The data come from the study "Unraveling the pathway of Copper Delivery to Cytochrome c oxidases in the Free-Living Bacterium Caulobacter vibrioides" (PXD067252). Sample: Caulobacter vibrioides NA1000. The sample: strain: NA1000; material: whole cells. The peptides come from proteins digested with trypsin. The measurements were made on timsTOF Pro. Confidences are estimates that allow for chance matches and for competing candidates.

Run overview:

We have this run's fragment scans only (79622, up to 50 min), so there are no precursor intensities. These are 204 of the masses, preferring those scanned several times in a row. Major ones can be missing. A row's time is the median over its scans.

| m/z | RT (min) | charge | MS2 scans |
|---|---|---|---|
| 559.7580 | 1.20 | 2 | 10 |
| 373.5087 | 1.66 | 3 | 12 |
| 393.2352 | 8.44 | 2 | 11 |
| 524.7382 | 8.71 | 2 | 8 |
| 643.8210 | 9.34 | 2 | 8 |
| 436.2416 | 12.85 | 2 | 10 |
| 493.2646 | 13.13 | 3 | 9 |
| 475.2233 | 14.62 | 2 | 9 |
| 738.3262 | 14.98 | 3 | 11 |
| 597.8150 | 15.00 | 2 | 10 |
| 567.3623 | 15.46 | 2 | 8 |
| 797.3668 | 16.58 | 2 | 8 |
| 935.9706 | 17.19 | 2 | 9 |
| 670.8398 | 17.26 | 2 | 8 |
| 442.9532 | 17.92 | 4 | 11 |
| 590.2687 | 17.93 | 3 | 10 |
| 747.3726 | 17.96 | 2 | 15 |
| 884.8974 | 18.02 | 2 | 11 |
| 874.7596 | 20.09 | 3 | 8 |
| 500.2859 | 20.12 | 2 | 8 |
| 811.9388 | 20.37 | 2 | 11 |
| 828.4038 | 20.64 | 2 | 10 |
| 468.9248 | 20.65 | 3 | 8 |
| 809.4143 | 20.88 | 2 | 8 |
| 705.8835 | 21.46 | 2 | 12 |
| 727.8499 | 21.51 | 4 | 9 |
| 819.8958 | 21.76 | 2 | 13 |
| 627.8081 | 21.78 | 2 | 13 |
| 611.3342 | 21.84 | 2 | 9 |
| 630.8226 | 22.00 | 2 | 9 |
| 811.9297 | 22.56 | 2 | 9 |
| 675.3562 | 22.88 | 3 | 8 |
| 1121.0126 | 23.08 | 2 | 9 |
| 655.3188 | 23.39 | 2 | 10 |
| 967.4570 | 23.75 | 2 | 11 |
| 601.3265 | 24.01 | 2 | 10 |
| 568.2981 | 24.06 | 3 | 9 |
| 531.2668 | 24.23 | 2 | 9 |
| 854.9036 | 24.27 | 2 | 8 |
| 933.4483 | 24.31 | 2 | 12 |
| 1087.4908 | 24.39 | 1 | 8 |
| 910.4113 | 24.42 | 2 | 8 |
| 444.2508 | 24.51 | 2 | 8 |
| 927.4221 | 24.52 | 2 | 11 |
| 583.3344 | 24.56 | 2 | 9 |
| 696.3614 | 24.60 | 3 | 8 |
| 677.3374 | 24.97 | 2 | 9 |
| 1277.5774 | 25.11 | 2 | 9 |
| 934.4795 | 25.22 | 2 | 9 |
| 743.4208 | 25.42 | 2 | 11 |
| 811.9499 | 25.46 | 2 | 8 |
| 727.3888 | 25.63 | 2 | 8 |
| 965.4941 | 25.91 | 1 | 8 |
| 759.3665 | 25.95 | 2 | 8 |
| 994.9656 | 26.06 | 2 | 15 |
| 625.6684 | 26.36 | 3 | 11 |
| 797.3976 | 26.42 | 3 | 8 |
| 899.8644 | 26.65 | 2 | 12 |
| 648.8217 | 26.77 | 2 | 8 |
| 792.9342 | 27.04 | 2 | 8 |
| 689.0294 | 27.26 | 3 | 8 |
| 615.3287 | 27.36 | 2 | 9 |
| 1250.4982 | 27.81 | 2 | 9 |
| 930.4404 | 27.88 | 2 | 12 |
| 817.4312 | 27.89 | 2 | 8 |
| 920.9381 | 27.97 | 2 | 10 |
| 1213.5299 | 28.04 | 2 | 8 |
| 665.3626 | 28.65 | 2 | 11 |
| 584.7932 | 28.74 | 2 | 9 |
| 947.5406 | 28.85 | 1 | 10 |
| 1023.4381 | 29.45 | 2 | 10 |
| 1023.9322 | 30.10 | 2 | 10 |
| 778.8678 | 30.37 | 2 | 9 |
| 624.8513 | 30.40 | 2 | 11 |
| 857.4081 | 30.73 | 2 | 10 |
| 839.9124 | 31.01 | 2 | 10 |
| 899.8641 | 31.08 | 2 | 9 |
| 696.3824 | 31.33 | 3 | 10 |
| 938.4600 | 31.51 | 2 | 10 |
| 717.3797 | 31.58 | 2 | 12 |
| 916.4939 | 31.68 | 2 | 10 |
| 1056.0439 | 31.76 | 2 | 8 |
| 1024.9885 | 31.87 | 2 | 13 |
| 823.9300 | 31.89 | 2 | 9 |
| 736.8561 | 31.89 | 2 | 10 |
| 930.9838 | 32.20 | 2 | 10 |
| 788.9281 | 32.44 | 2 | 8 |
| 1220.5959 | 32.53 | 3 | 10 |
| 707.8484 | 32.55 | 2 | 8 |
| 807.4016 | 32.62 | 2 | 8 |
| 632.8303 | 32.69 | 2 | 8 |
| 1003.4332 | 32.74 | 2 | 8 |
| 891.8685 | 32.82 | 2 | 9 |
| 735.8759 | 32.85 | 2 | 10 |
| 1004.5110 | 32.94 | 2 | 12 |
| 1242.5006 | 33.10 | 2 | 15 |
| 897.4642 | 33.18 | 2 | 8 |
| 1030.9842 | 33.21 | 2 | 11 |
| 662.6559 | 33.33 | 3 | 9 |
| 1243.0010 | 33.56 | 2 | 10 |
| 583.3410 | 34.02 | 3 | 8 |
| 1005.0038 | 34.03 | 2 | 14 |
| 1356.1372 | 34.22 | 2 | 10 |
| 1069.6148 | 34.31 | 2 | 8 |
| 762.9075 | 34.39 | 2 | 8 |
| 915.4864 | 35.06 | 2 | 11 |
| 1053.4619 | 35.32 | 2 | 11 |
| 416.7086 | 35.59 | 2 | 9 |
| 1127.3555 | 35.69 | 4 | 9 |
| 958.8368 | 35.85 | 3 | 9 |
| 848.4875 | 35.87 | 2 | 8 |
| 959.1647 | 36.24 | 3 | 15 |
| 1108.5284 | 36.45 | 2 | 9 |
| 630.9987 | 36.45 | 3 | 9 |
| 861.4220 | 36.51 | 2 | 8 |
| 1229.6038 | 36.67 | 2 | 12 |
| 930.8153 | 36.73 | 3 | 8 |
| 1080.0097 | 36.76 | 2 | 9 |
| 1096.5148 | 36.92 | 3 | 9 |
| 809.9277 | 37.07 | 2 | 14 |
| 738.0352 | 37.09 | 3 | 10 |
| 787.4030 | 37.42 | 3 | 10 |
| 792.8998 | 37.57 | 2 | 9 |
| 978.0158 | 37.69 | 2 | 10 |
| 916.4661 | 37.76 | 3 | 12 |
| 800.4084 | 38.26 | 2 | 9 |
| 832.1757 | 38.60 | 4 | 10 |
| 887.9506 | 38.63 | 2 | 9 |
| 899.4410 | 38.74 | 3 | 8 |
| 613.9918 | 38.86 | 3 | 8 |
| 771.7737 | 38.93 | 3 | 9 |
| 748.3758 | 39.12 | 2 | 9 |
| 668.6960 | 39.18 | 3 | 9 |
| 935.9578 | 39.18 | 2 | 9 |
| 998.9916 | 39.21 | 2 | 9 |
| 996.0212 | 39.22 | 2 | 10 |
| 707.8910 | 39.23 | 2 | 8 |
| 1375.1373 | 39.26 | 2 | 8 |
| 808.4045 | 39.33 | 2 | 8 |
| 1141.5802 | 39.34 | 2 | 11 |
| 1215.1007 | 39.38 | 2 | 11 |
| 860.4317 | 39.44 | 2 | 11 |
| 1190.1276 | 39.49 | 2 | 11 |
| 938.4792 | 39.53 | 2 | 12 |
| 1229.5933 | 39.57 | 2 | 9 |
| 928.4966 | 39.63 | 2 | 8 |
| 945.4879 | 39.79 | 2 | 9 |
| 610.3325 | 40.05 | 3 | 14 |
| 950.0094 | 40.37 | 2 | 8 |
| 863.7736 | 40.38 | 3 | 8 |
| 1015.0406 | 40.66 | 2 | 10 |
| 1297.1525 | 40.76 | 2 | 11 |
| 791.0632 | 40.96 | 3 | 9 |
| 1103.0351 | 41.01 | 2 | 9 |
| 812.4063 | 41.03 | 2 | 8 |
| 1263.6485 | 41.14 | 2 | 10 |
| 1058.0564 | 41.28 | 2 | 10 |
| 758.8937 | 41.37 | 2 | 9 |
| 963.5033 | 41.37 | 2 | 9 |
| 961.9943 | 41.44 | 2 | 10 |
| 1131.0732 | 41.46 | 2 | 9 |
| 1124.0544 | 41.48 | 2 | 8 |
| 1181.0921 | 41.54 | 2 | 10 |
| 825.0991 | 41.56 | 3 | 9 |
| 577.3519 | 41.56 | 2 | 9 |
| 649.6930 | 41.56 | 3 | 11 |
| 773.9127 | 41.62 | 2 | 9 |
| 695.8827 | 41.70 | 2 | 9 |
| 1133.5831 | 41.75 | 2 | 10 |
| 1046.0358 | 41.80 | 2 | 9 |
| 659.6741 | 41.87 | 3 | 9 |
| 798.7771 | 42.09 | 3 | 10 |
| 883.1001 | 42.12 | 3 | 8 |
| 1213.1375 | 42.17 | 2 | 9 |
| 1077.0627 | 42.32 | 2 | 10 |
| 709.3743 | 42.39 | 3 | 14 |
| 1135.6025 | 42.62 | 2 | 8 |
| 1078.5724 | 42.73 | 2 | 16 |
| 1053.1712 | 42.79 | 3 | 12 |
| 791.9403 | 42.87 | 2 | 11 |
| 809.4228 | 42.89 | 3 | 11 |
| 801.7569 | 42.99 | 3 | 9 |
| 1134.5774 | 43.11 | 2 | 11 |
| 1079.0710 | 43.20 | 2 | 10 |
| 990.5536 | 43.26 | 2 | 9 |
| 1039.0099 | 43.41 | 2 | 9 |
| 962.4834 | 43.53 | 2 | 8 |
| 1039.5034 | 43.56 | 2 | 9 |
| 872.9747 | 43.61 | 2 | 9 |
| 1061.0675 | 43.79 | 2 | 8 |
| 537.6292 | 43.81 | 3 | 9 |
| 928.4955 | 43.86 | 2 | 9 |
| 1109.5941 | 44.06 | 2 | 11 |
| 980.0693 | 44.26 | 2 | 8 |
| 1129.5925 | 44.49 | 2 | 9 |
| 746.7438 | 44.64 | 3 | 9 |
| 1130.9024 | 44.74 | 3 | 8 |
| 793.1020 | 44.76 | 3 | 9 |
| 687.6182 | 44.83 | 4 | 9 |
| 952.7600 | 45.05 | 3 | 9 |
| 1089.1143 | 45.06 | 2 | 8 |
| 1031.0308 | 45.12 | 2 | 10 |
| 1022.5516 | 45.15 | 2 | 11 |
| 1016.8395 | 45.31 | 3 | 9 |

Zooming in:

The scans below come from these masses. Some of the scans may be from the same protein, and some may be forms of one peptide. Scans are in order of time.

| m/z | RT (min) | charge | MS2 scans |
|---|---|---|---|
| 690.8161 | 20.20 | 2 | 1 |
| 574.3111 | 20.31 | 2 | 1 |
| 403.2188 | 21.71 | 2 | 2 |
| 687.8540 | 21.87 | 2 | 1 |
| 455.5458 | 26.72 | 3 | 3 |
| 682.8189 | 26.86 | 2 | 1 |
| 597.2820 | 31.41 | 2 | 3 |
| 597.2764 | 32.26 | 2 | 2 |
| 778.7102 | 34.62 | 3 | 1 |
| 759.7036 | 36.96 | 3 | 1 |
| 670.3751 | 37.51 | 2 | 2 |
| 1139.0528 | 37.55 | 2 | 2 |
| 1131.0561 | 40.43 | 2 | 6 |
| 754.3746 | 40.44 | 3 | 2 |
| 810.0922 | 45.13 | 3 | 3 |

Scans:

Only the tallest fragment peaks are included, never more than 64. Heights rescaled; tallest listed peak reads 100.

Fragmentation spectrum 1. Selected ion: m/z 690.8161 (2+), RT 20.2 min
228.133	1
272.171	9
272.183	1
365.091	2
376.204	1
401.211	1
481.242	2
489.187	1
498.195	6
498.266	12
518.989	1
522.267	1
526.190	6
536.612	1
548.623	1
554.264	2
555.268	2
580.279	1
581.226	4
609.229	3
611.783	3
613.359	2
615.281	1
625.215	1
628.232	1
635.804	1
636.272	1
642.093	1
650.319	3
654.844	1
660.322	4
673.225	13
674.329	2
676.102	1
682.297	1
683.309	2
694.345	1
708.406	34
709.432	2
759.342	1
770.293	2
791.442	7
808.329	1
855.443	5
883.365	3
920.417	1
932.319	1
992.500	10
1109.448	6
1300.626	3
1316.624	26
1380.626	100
Sequence: SADDHM[Oxidation]PLPEPR
Match confidence: 0.99
From: Type I protein secretion ATP-binding protein RsaD (rsaD, A0A0H3C5F7)
Fragment annotation: 272.171 y2, 401.211 y3, 498.266 y4, 708.406 y6, 855.443 y7, 992.500 y8, 554.264 y9^2, 611.783 y10^2, 526.190 b5, 673.225 b6, 770.293 b7, 883.365 b8, 1109.448 b10, 481.242 y4-17, 791.442 y7-64, 522.267 y9-64^2, 609.229 b6-64, 498.195 a5, 682.297 p-17^2, 1380.626 p

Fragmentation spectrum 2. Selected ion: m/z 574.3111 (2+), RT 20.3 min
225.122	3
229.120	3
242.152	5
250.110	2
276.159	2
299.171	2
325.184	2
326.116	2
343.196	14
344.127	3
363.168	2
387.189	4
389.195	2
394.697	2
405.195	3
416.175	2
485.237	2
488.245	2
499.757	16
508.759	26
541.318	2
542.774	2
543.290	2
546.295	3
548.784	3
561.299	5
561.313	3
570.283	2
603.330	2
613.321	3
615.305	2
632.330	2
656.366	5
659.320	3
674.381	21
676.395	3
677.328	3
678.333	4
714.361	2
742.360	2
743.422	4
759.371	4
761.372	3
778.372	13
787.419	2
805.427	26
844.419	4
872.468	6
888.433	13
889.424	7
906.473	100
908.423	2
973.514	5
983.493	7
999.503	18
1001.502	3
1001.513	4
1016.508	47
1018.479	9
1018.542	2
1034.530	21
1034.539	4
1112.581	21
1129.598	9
Sequence: LQTMLREEK
Match confidence: 0.99
From: Type I protein secretion ATP-binding protein RsaD (rsaD, A0A0H3C5F7)
Fragment annotation: 276.159 y2, 405.195 y3, 561.299 y4, 674.381 y5, 805.427 y6, 906.473 y7, 1034.530 y8, 242.152 b2, 343.196 b3, 743.422 b6, 872.468 b7, 1001.513 b8, 387.189 y3-18, 543.290 y4-18, 656.366 y5-18, 787.419 y6-18, 394.697 y6-17^2, 1016.508 y8-18, 508.759 y8-18^2, 225.122 b2-17, 325.184 b3-18, 983.493 b8-18, 973.514 a8

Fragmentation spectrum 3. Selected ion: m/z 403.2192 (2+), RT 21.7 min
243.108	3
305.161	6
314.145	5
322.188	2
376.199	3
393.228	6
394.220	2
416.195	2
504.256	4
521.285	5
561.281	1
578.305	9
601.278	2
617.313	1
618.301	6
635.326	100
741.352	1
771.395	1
Sequence: GIGGQAFR
Match confidence: 0.99
From: Type I protein secretion ATP-binding protein RsaD (rsaD, A0A0H3C5F7)
Fragment annotation: 322.188 y2, 393.228 y3, 521.285 y4, 578.305 y5, 635.326 y6, 305.161 y2-17, 376.199 y3-17, 504.256 y4-17, 561.281 y5-17, 618.301 y6-17, 394.220 p-18^2, 243.108 GGQ internal, 314.145 GGQA internal

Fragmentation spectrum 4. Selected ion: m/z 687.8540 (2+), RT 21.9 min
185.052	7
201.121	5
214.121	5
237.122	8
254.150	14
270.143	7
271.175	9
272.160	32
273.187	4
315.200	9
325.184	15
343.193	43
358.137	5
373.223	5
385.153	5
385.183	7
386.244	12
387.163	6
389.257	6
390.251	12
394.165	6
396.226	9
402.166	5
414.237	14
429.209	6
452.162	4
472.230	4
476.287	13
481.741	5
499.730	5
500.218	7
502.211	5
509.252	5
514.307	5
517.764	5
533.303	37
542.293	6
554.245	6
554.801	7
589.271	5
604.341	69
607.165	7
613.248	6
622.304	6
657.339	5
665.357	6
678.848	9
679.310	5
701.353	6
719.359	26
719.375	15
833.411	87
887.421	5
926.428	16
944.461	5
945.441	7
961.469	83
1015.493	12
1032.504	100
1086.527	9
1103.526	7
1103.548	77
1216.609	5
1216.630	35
Sequence: ASIAAQNDAGSTLR
Match confidence: 0.99
From: Type I protein secretion ATP-binding protein RsaD (rsaD, A0A0H3C5F7)
Fragment annotation: 389.257 y3, 476.287 y4, 533.303 y5, 604.341 y6, 719.375 y7, 833.411 y8, 961.469 y9, 1032.504 y10, 1103.548 y11, 1216.630 y12, 272.160 b3, 343.193 b4, 414.237 b5, 542.293 b6, 271.175 y2-17, 701.353 y7-18, 472.230 y9-18^2, 1015.493 y10-17, 1086.527 y11-17, 254.150 b3-18, 325.184 b4-18, 396.226 b5-18, 315.200 a4, 678.848 p-18^2, 201.121 SI internal, 358.137 QND internal, 385.183 AAQN internal

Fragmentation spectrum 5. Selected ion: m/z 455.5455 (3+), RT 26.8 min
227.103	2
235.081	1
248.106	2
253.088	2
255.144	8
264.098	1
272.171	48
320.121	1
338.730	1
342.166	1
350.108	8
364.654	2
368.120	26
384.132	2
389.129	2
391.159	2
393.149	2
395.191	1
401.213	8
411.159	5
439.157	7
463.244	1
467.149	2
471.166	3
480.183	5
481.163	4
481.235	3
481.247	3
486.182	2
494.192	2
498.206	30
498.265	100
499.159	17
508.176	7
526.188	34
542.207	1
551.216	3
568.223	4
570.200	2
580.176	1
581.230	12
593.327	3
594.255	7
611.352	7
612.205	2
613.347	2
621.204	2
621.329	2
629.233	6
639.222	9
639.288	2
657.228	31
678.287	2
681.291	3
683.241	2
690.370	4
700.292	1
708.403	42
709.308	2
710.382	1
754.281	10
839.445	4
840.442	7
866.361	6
Relative to scan 1, this peptide measures about 16.00 Da lighter. Recurring here: that scan's b5, y2, y3, y4 and y6. Moved by the same mass: that scan's b6 to 657.228, b7 to 754.281, y7 to 839.445.
Sequence: SADDHMPLPEPR
Match confidence: 0.99
From: Type I protein secretion ATP-binding protein RsaD (rsaD, A0A0H3C5F7)
Fragment annotation: 272.171 y2, 401.213 y3, 498.265 y4, 611.352 y5, 708.403 y6, 839.445 y7, 389.129 b4, 526.188 b5, 657.228 b6, 754.281 b7, 255.144 y2-17, 481.235 y4-17, 508.176 b5-18, 639.222 b6-18, 629.233 a6, 227.103 PE internal, 368.120 DDH internal, 384.132 DHM internal, 439.157 ADDH internal, 499.159 DDHM internal

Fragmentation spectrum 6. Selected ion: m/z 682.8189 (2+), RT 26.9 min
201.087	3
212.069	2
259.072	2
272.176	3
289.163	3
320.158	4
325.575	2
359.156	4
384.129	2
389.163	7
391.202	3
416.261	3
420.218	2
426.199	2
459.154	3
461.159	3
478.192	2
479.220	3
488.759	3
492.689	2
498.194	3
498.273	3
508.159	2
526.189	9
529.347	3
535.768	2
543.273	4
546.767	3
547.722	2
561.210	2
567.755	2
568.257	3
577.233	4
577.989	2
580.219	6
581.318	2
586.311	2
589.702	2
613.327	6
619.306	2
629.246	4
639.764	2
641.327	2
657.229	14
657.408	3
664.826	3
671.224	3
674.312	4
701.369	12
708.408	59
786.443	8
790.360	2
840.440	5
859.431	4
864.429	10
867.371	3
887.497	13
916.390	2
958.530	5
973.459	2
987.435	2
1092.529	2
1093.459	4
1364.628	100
The same neutral mass as scan 5, at another charge and at about the same time. The peaks in common include that scan's b5, b6, y2, y4 and y6.
Sequence: SADDHMPLPEPR
Match confidence: 0.90
From: Type I protein secretion ATP-binding protein RsaD (rsaD, A0A0H3C5F7)
Fragment annotation: 272.176 y2, 498.273 y4, 708.408 y6, 420.218 y7^2, 488.759 y8^2, 526.189 b5, 657.229 b6, 867.371 b8, 1093.459 b10, 498.194 a5, 674.312 p-17^2, 1364.628 p

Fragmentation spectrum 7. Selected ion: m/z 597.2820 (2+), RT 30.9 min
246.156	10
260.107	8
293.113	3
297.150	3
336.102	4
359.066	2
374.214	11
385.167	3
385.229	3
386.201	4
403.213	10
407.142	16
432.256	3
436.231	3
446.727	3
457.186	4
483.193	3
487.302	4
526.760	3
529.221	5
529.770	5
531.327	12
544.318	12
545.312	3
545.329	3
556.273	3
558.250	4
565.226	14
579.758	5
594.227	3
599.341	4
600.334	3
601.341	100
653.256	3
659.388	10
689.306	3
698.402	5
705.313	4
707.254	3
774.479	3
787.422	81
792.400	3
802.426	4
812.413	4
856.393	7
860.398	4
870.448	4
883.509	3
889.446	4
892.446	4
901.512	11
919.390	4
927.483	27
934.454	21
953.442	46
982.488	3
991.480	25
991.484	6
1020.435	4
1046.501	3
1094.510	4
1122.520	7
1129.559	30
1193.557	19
Sequence: AMGM[Oxidation]WGGLQAR
Match confidence: 0.99
From: Type I protein secretion ATP-binding protein RsaD (rsaD, A0A0H3C5F7)
Fragment annotation: 246.156 y2, 374.214 y3, 487.302 y4, 544.318 y5, 601.341 y6, 787.422 y7, 934.454 y8, 991.480 y9, 1122.520 y10, 260.107 b3, 407.142 b4, 927.483 y9-64, 529.221 b5-64, 1193.557 p

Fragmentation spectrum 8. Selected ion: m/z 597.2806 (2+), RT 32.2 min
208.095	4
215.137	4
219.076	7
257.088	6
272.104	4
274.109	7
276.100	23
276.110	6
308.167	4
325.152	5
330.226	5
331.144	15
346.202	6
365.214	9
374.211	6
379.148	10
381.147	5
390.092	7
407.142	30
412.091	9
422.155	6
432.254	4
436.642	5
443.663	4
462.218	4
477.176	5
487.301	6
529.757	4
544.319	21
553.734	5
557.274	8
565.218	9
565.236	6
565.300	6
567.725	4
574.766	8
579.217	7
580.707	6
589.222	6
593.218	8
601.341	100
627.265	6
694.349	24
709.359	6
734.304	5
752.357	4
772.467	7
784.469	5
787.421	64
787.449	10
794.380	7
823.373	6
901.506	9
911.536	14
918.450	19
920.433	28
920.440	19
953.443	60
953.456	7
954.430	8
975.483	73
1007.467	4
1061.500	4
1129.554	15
The same precursor as scan 7. A modification may sit on another residue here, which would move the fragments between the two sites. The peaks in common include that scan's b4, y3, y4, y5, y6 and y7.
Sequence: AM[Oxidation]GMWGGLQAR
Match confidence: 0.99
From: Type I protein secretion ATP-binding protein RsaD (rsaD, A0A0H3C5F7)
Fragment annotation: 374.211 y3, 487.301 y4, 544.319 y5, 601.341 y6, 787.421 y7, 918.450 y8, 975.483 y9, 219.076 b2, 276.100 b3, 407.142 b4, 593.218 b5, 379.148 a4

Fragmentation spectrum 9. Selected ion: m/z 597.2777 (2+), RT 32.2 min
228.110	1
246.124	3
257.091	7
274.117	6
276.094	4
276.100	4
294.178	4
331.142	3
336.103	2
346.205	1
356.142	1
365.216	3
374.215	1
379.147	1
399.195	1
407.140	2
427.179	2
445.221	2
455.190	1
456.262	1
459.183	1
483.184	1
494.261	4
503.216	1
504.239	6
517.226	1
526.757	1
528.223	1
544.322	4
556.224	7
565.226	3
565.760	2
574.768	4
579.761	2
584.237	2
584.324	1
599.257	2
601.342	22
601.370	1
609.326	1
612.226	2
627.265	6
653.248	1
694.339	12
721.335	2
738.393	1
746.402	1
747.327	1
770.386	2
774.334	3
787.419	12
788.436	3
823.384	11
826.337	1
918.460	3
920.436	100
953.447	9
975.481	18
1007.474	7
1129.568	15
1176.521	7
Same precursor as scan 8 and at about the same time. Recurring here: scan 8's b3, b4, y3, y5, y6, y7, y8 and y9.
Sequence: AM[Oxidation]GMWGGLQAR
Match confidence: 0.90
From: Type I protein secretion ATP-binding protein RsaD (rsaD, A0A0H3C5F7)
Fragment annotation: 374.215 y3, 544.322 y5, 601.342 y6, 787.419 y7, 918.460 y8, 975.481 y9, 276.100 b3, 407.140 b4, 770.386 y7-17, 379.147 a4, 336.103 M[Oxidation]GM internal
Likely interfering peptide: WSPEEAEAFK [z=2] - 274.117 b2, 365.216 y3, 494.261 y4, 694.339 y6, 823.384 y7, 920.436 y8

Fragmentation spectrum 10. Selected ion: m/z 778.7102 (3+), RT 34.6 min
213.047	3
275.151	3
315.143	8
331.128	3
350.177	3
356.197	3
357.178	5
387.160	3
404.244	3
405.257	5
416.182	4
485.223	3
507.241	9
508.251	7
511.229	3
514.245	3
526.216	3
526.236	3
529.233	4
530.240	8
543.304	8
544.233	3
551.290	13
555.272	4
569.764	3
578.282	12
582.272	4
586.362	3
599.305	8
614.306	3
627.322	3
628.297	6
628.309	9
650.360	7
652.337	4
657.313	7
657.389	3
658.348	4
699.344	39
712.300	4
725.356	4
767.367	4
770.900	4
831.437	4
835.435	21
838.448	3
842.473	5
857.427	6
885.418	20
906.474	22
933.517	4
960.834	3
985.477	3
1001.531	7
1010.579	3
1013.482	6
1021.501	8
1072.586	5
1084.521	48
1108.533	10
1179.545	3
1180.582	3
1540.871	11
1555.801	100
Sequence: RDEQVAWQAAASDAGGAVM[Oxidation]SGIK
Match confidence: 0.99
From: Type I protein secretion ATP-binding protein RsaD (rsaD, A0A0H3C5F7)
Fragment annotation: 404.244 y4, 551.290 y5, 650.360 y6, 835.435 y9, 906.474 y10, 1021.501 y11, 1108.533 y12, 725.356 y16^2, 529.233 b4, 628.309 b5, 699.344 b6, 350.177 b6^2, 885.418 b7, 1013.482 b8, 507.241 b8^2, 1084.521 b9, 578.282 b10^2, 657.313 b12^2, 842.473 y10-64, 511.229 b4-18, 569.764 b10-17^2, 857.427 a7, 315.143 WQ internal, 331.128 SDAG internal, 357.178 EQV internal

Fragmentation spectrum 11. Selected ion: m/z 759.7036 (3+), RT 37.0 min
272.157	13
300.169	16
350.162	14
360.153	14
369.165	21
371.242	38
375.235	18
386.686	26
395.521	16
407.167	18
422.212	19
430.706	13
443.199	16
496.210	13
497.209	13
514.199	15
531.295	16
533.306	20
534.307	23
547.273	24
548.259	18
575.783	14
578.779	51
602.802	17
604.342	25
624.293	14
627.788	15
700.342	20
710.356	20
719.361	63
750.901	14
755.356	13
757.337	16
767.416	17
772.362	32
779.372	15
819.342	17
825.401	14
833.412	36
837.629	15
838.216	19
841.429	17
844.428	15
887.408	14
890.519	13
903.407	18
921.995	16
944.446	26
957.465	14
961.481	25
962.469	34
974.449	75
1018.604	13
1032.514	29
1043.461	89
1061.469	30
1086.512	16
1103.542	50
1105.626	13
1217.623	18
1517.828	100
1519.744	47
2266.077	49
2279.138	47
Compared with scan 4, the neutral mass is about 902.40 Da heavier. Shared peaks include scan 4's y5, y6, y7, y8, y9, y10 and y11.
Sequence: NPIQM[Oxidation]ATMASIAAQNDAGSTLR
Match confidence: 0.98
From: Type I protein secretion ATP-binding protein RsaD (rsaD, A0A0H3C5F7)
Fragment annotation: 533.306 y5, 604.342 y6, 719.361 y7, 833.412 y8, 961.481 y9, 1032.514 y10, 1103.542 y11, 772.362 b7, 903.407 b8, 974.449 b9, 1061.469 b10, 371.242 y3-18, 944.446 y9-17, 1086.512 y11-17, 1043.461 b10-18

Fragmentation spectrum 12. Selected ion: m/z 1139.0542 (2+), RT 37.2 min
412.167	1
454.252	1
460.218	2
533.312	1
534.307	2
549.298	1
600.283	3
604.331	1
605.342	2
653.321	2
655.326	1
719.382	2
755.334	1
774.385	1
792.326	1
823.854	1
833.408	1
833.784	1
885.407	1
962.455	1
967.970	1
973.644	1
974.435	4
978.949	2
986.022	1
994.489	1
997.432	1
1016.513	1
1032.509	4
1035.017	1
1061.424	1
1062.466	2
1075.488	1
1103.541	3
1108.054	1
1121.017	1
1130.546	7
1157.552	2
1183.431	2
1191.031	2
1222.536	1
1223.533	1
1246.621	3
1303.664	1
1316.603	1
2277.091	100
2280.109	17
The same neutral mass as scan 11, at another charge and at about the same time. Shared peaks include scan 11's b9, y5, y6, y8, y10 and y11.
Sequence: NPIQM[Oxidation]ATMASIAAQNDAGSTLR
Match confidence: 0.85
Lower-ranked matches: NPIQMATM[Oxidation]ASIAAQNDAGSTLR - 0.05
From: Type I protein secretion ATP-binding protein RsaD (rsaD, A0A0H3C5F7)
Fragment annotation (best match): 533.312 y5, 604.331 y6, 719.382 y7, 833.408 y8, 1032.509 y10, 1103.541 y11, 1303.664 y13, 600.283 b5, 974.435 b9, 967.970 y19-18^2, 755.334 b7-17, 885.407 b8-18, 1157.552 b11-17, 1130.546 p-17^2, 2277.091 p

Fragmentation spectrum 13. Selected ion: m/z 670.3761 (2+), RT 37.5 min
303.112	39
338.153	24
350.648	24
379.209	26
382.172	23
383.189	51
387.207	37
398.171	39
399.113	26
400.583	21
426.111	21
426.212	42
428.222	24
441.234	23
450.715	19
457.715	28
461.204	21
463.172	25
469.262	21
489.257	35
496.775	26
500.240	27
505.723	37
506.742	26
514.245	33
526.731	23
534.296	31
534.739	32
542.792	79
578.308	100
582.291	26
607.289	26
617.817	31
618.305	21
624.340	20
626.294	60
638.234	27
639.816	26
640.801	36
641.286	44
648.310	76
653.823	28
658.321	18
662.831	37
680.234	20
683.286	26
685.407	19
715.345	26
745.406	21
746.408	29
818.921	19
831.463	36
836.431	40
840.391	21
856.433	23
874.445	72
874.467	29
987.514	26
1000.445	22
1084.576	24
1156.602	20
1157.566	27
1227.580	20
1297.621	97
Sequence: ALAPIEGAVGQWK
Match confidence: 0.90
From: Type I protein secretion ATP-binding protein RsaD (rsaD, A0A0H3C5F7)
Fragment annotation: 745.406 y7, 874.445 y8, 987.514 y9, 1084.576 y10, 542.792 y10^2, 578.308 y11^2, 856.433 y8-18

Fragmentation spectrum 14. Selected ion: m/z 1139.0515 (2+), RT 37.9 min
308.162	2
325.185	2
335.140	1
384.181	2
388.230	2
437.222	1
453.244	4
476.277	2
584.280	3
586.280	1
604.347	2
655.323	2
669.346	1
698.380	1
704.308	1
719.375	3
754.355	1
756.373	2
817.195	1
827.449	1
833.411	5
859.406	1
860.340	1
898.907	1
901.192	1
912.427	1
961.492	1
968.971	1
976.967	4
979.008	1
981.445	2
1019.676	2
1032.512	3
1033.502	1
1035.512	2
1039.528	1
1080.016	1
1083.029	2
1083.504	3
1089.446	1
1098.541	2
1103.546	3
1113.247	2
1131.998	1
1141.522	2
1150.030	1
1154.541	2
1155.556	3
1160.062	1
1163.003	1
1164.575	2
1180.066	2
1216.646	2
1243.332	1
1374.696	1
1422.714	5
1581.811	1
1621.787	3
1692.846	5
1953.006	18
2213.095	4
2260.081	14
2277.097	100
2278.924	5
Same neutral mass as scan 11, in a different charge state. A modification may sit on another residue here, which would move the fragments between the two sites. Shared peaks include scan 11's y6, y7, y8, y10 and y11.
Sequence: NPIQMATM[Oxidation]ASIAAQNDAGSTLR
Match confidence: 0.98
From: Type I protein secretion ATP-binding protein RsaD (rsaD, A0A0H3C5F7)
Fragment annotation: 476.277 y4, 604.347 y6, 719.375 y7, 833.411 y8, 1032.512 y10, 1103.546 y11, 1216.646 y12, 1374.696 y14, 976.967 y19^2, 1033.502 y20^2, 325.185 b3, 453.244 b4, 584.280 b5, 655.323 b6, 756.373 b7, 308.162 b3-17, 2277.097 p

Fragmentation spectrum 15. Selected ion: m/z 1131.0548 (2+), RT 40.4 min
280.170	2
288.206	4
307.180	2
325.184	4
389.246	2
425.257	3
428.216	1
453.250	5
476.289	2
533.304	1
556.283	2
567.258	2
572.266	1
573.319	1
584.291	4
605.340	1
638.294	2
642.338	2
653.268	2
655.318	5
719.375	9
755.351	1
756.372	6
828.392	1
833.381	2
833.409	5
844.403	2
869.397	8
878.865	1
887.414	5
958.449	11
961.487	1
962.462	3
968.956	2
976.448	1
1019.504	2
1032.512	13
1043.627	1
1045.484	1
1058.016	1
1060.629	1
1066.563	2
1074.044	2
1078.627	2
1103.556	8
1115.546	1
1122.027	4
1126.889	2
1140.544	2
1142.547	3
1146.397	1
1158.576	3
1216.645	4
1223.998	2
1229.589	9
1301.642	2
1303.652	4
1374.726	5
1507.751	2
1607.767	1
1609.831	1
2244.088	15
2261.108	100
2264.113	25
Compared with scan 14, this peptide measures about 15.99 Da lighter. Shared peaks include that scan's b6, b7, y4, y7, y8, y10, y11 and y12. Shifted by that mass, divided by the ion's charge: that scan's y19^2 to 968.956.
Sequence: NPIQMATMASIAAQNDAGSTLR
Match confidence: 0.99
From: Type I protein secretion ATP-binding protein RsaD (rsaD, A0A0H3C5F7)
Fragment annotation: 288.206 y2, 389.246 y3, 476.289 y4, 533.304 y5, 719.375 y7, 833.409 y8, 961.487 y9, 1032.512 y10, 1103.556 y11, 1216.645 y12, 1303.652 y13, 968.956 y19^2, 1074.044 y21^2, 325.184 b3, 453.250 b4, 584.291 b5, 655.318 b6, 756.372 b7, 887.414 b8, 958.449 b9, 1045.484 b10, 1158.576 b11, 1229.589 b12, 307.180 b3-18, 567.258 b5-17, 638.294 b6-17, 869.397 b8-18, 1140.544 b11-18, 1122.027 p-18^2, 2261.108 p

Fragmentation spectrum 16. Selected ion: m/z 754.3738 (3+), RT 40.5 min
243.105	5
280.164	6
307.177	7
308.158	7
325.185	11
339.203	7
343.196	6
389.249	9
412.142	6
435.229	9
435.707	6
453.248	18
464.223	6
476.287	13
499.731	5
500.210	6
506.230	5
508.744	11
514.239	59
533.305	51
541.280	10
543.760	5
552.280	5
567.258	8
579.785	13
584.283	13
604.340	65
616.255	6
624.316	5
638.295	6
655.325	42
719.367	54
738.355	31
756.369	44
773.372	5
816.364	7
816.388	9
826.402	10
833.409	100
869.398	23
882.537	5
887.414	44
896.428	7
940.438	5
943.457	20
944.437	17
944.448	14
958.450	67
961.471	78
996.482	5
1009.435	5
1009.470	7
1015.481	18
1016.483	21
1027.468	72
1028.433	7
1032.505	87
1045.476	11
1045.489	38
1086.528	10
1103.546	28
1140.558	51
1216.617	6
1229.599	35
The same neutral mass as scan 15, in a different charge state and at about the same time. Recurring here: scan 15's y3, y4, y5, y7, y8, y9, y10 and y11.
Sequence: NPIQMATMASIAAQNDAGSTLR
Match confidence: 0.99
From: Type I protein secretion ATP-binding protein RsaD (rsaD, A0A0H3C5F7)
Fragment annotation: 389.249 y3, 476.287 y4, 533.305 y5, 604.340 y6, 719.367 y7, 833.409 y8, 961.471 y9, 1032.505 y10, 1103.546 y11, 552.280 y11^2, 1216.617 y12, 325.185 b3, 453.248 b4, 584.283 b5, 655.325 b6, 756.369 b7, 887.414 b8, 958.450 b9, 1045.476 b10, 1229.599 b12, 816.388 y8-17, 943.457 y9-18, 944.448 y9-17, 1015.481 y10-17, 1086.528 y11-17, 543.760 y11-17^2, 896.428 y18-17^2, 1016.483 y20-18^2, 307.177 b3-18, 308.158 b3-17, 435.229 b4-18, 567.258 b5-17, 638.295 b6-17, 738.355 b7-18, 869.398 b8-18, 940.438 b9-18, 1027.468 b10-18, 1140.558 b11-18, 339.203 PIQ internal, 343.196 ASIA internal, 541.280 PIQMA internal

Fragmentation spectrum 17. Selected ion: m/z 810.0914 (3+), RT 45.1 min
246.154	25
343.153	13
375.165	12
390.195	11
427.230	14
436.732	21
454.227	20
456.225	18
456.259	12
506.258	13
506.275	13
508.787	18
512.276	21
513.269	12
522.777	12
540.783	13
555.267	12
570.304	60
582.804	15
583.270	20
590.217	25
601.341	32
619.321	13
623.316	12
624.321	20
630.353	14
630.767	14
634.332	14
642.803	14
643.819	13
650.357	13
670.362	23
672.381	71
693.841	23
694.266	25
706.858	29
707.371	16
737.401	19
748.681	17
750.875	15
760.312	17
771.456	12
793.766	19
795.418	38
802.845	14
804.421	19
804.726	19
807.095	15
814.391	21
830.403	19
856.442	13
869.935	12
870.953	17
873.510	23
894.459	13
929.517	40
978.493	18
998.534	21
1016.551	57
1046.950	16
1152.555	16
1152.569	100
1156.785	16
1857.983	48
Sequence: HVGYLPQDIELFSGTVAQNIAR
Match confidence: 0.99
From: Type I protein secretion ATP-binding protein RsaD (rsaD, A0A0H3C5F7)
Fragment annotation: 246.154 y2, 601.341 y5, 672.381 y6, 771.456 y7, 929.517 y9, 1016.551 y10, 508.787 y10^2, 570.304 b5, 795.418 b7, 512.276 b9^2, 1152.569 b10, 706.858 b12^2, 978.493 b18^2, 456.259 y4-17, 998.534 y10-18, 624.321 b11-18^2, 869.935 b16-18^2, 804.421 p-17^3, 427.230 AQNI internal, 454.227 LPQD internal, 583.270 PQDIE internal

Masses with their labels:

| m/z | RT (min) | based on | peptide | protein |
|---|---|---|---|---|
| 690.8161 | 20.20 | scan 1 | SADDHM[Oxidation]PLPEPR | rsaD |
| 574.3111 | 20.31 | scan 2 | LQTMLREEK | rsaD |
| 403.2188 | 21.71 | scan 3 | GIGGQAFR | rsaD |
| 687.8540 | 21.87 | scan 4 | ASIAAQNDAGSTLR | rsaD |
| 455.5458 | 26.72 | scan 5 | SADDHMPLPEPR | rsaD |
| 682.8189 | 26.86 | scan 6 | SADDHMPLPEPR | rsaD |
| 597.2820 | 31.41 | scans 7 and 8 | AMGM[Oxidation]WGGLQAR | rsaD |
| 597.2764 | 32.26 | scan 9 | AM[Oxidation]GMWGGLQAR | rsaD |
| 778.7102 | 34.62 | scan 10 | RDEQVAWQAAASDAGGAVM[Oxidation]SGIK | rsaD |
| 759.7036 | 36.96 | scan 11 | NPIQM[Oxidation]ATMASIAAQNDAGSTLR | rsaD |
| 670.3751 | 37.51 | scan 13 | ALAPIEGAVGQWK | rsaD |
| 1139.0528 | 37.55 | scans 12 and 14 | NPIQMATM[Oxidation]ASIAAQNDAGSTLR | rsaD |
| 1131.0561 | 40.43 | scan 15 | NPIQMATMASIAAQNDAGSTLR | rsaD |
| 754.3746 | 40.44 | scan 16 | NPIQMATMASIAAQNDAGSTLR | rsaD |
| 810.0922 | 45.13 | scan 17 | HVGYLPQDIELFSGTVAQNIAR | rsaD |

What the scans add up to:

- Scans 1, 2, 3, 4, 5, 6, 7, 8, 9, 10, 11, 12, 13, 14, 15, 16 and 17: 9 peptides of Type I protein secretion ATP-binding protein RsaD (rsaD, A0A0H3C5F7). These scans cover residues 113-120, 180-201, 208-218, 223-245, 283-295, 307-327 and 406-427 of its 578 residues.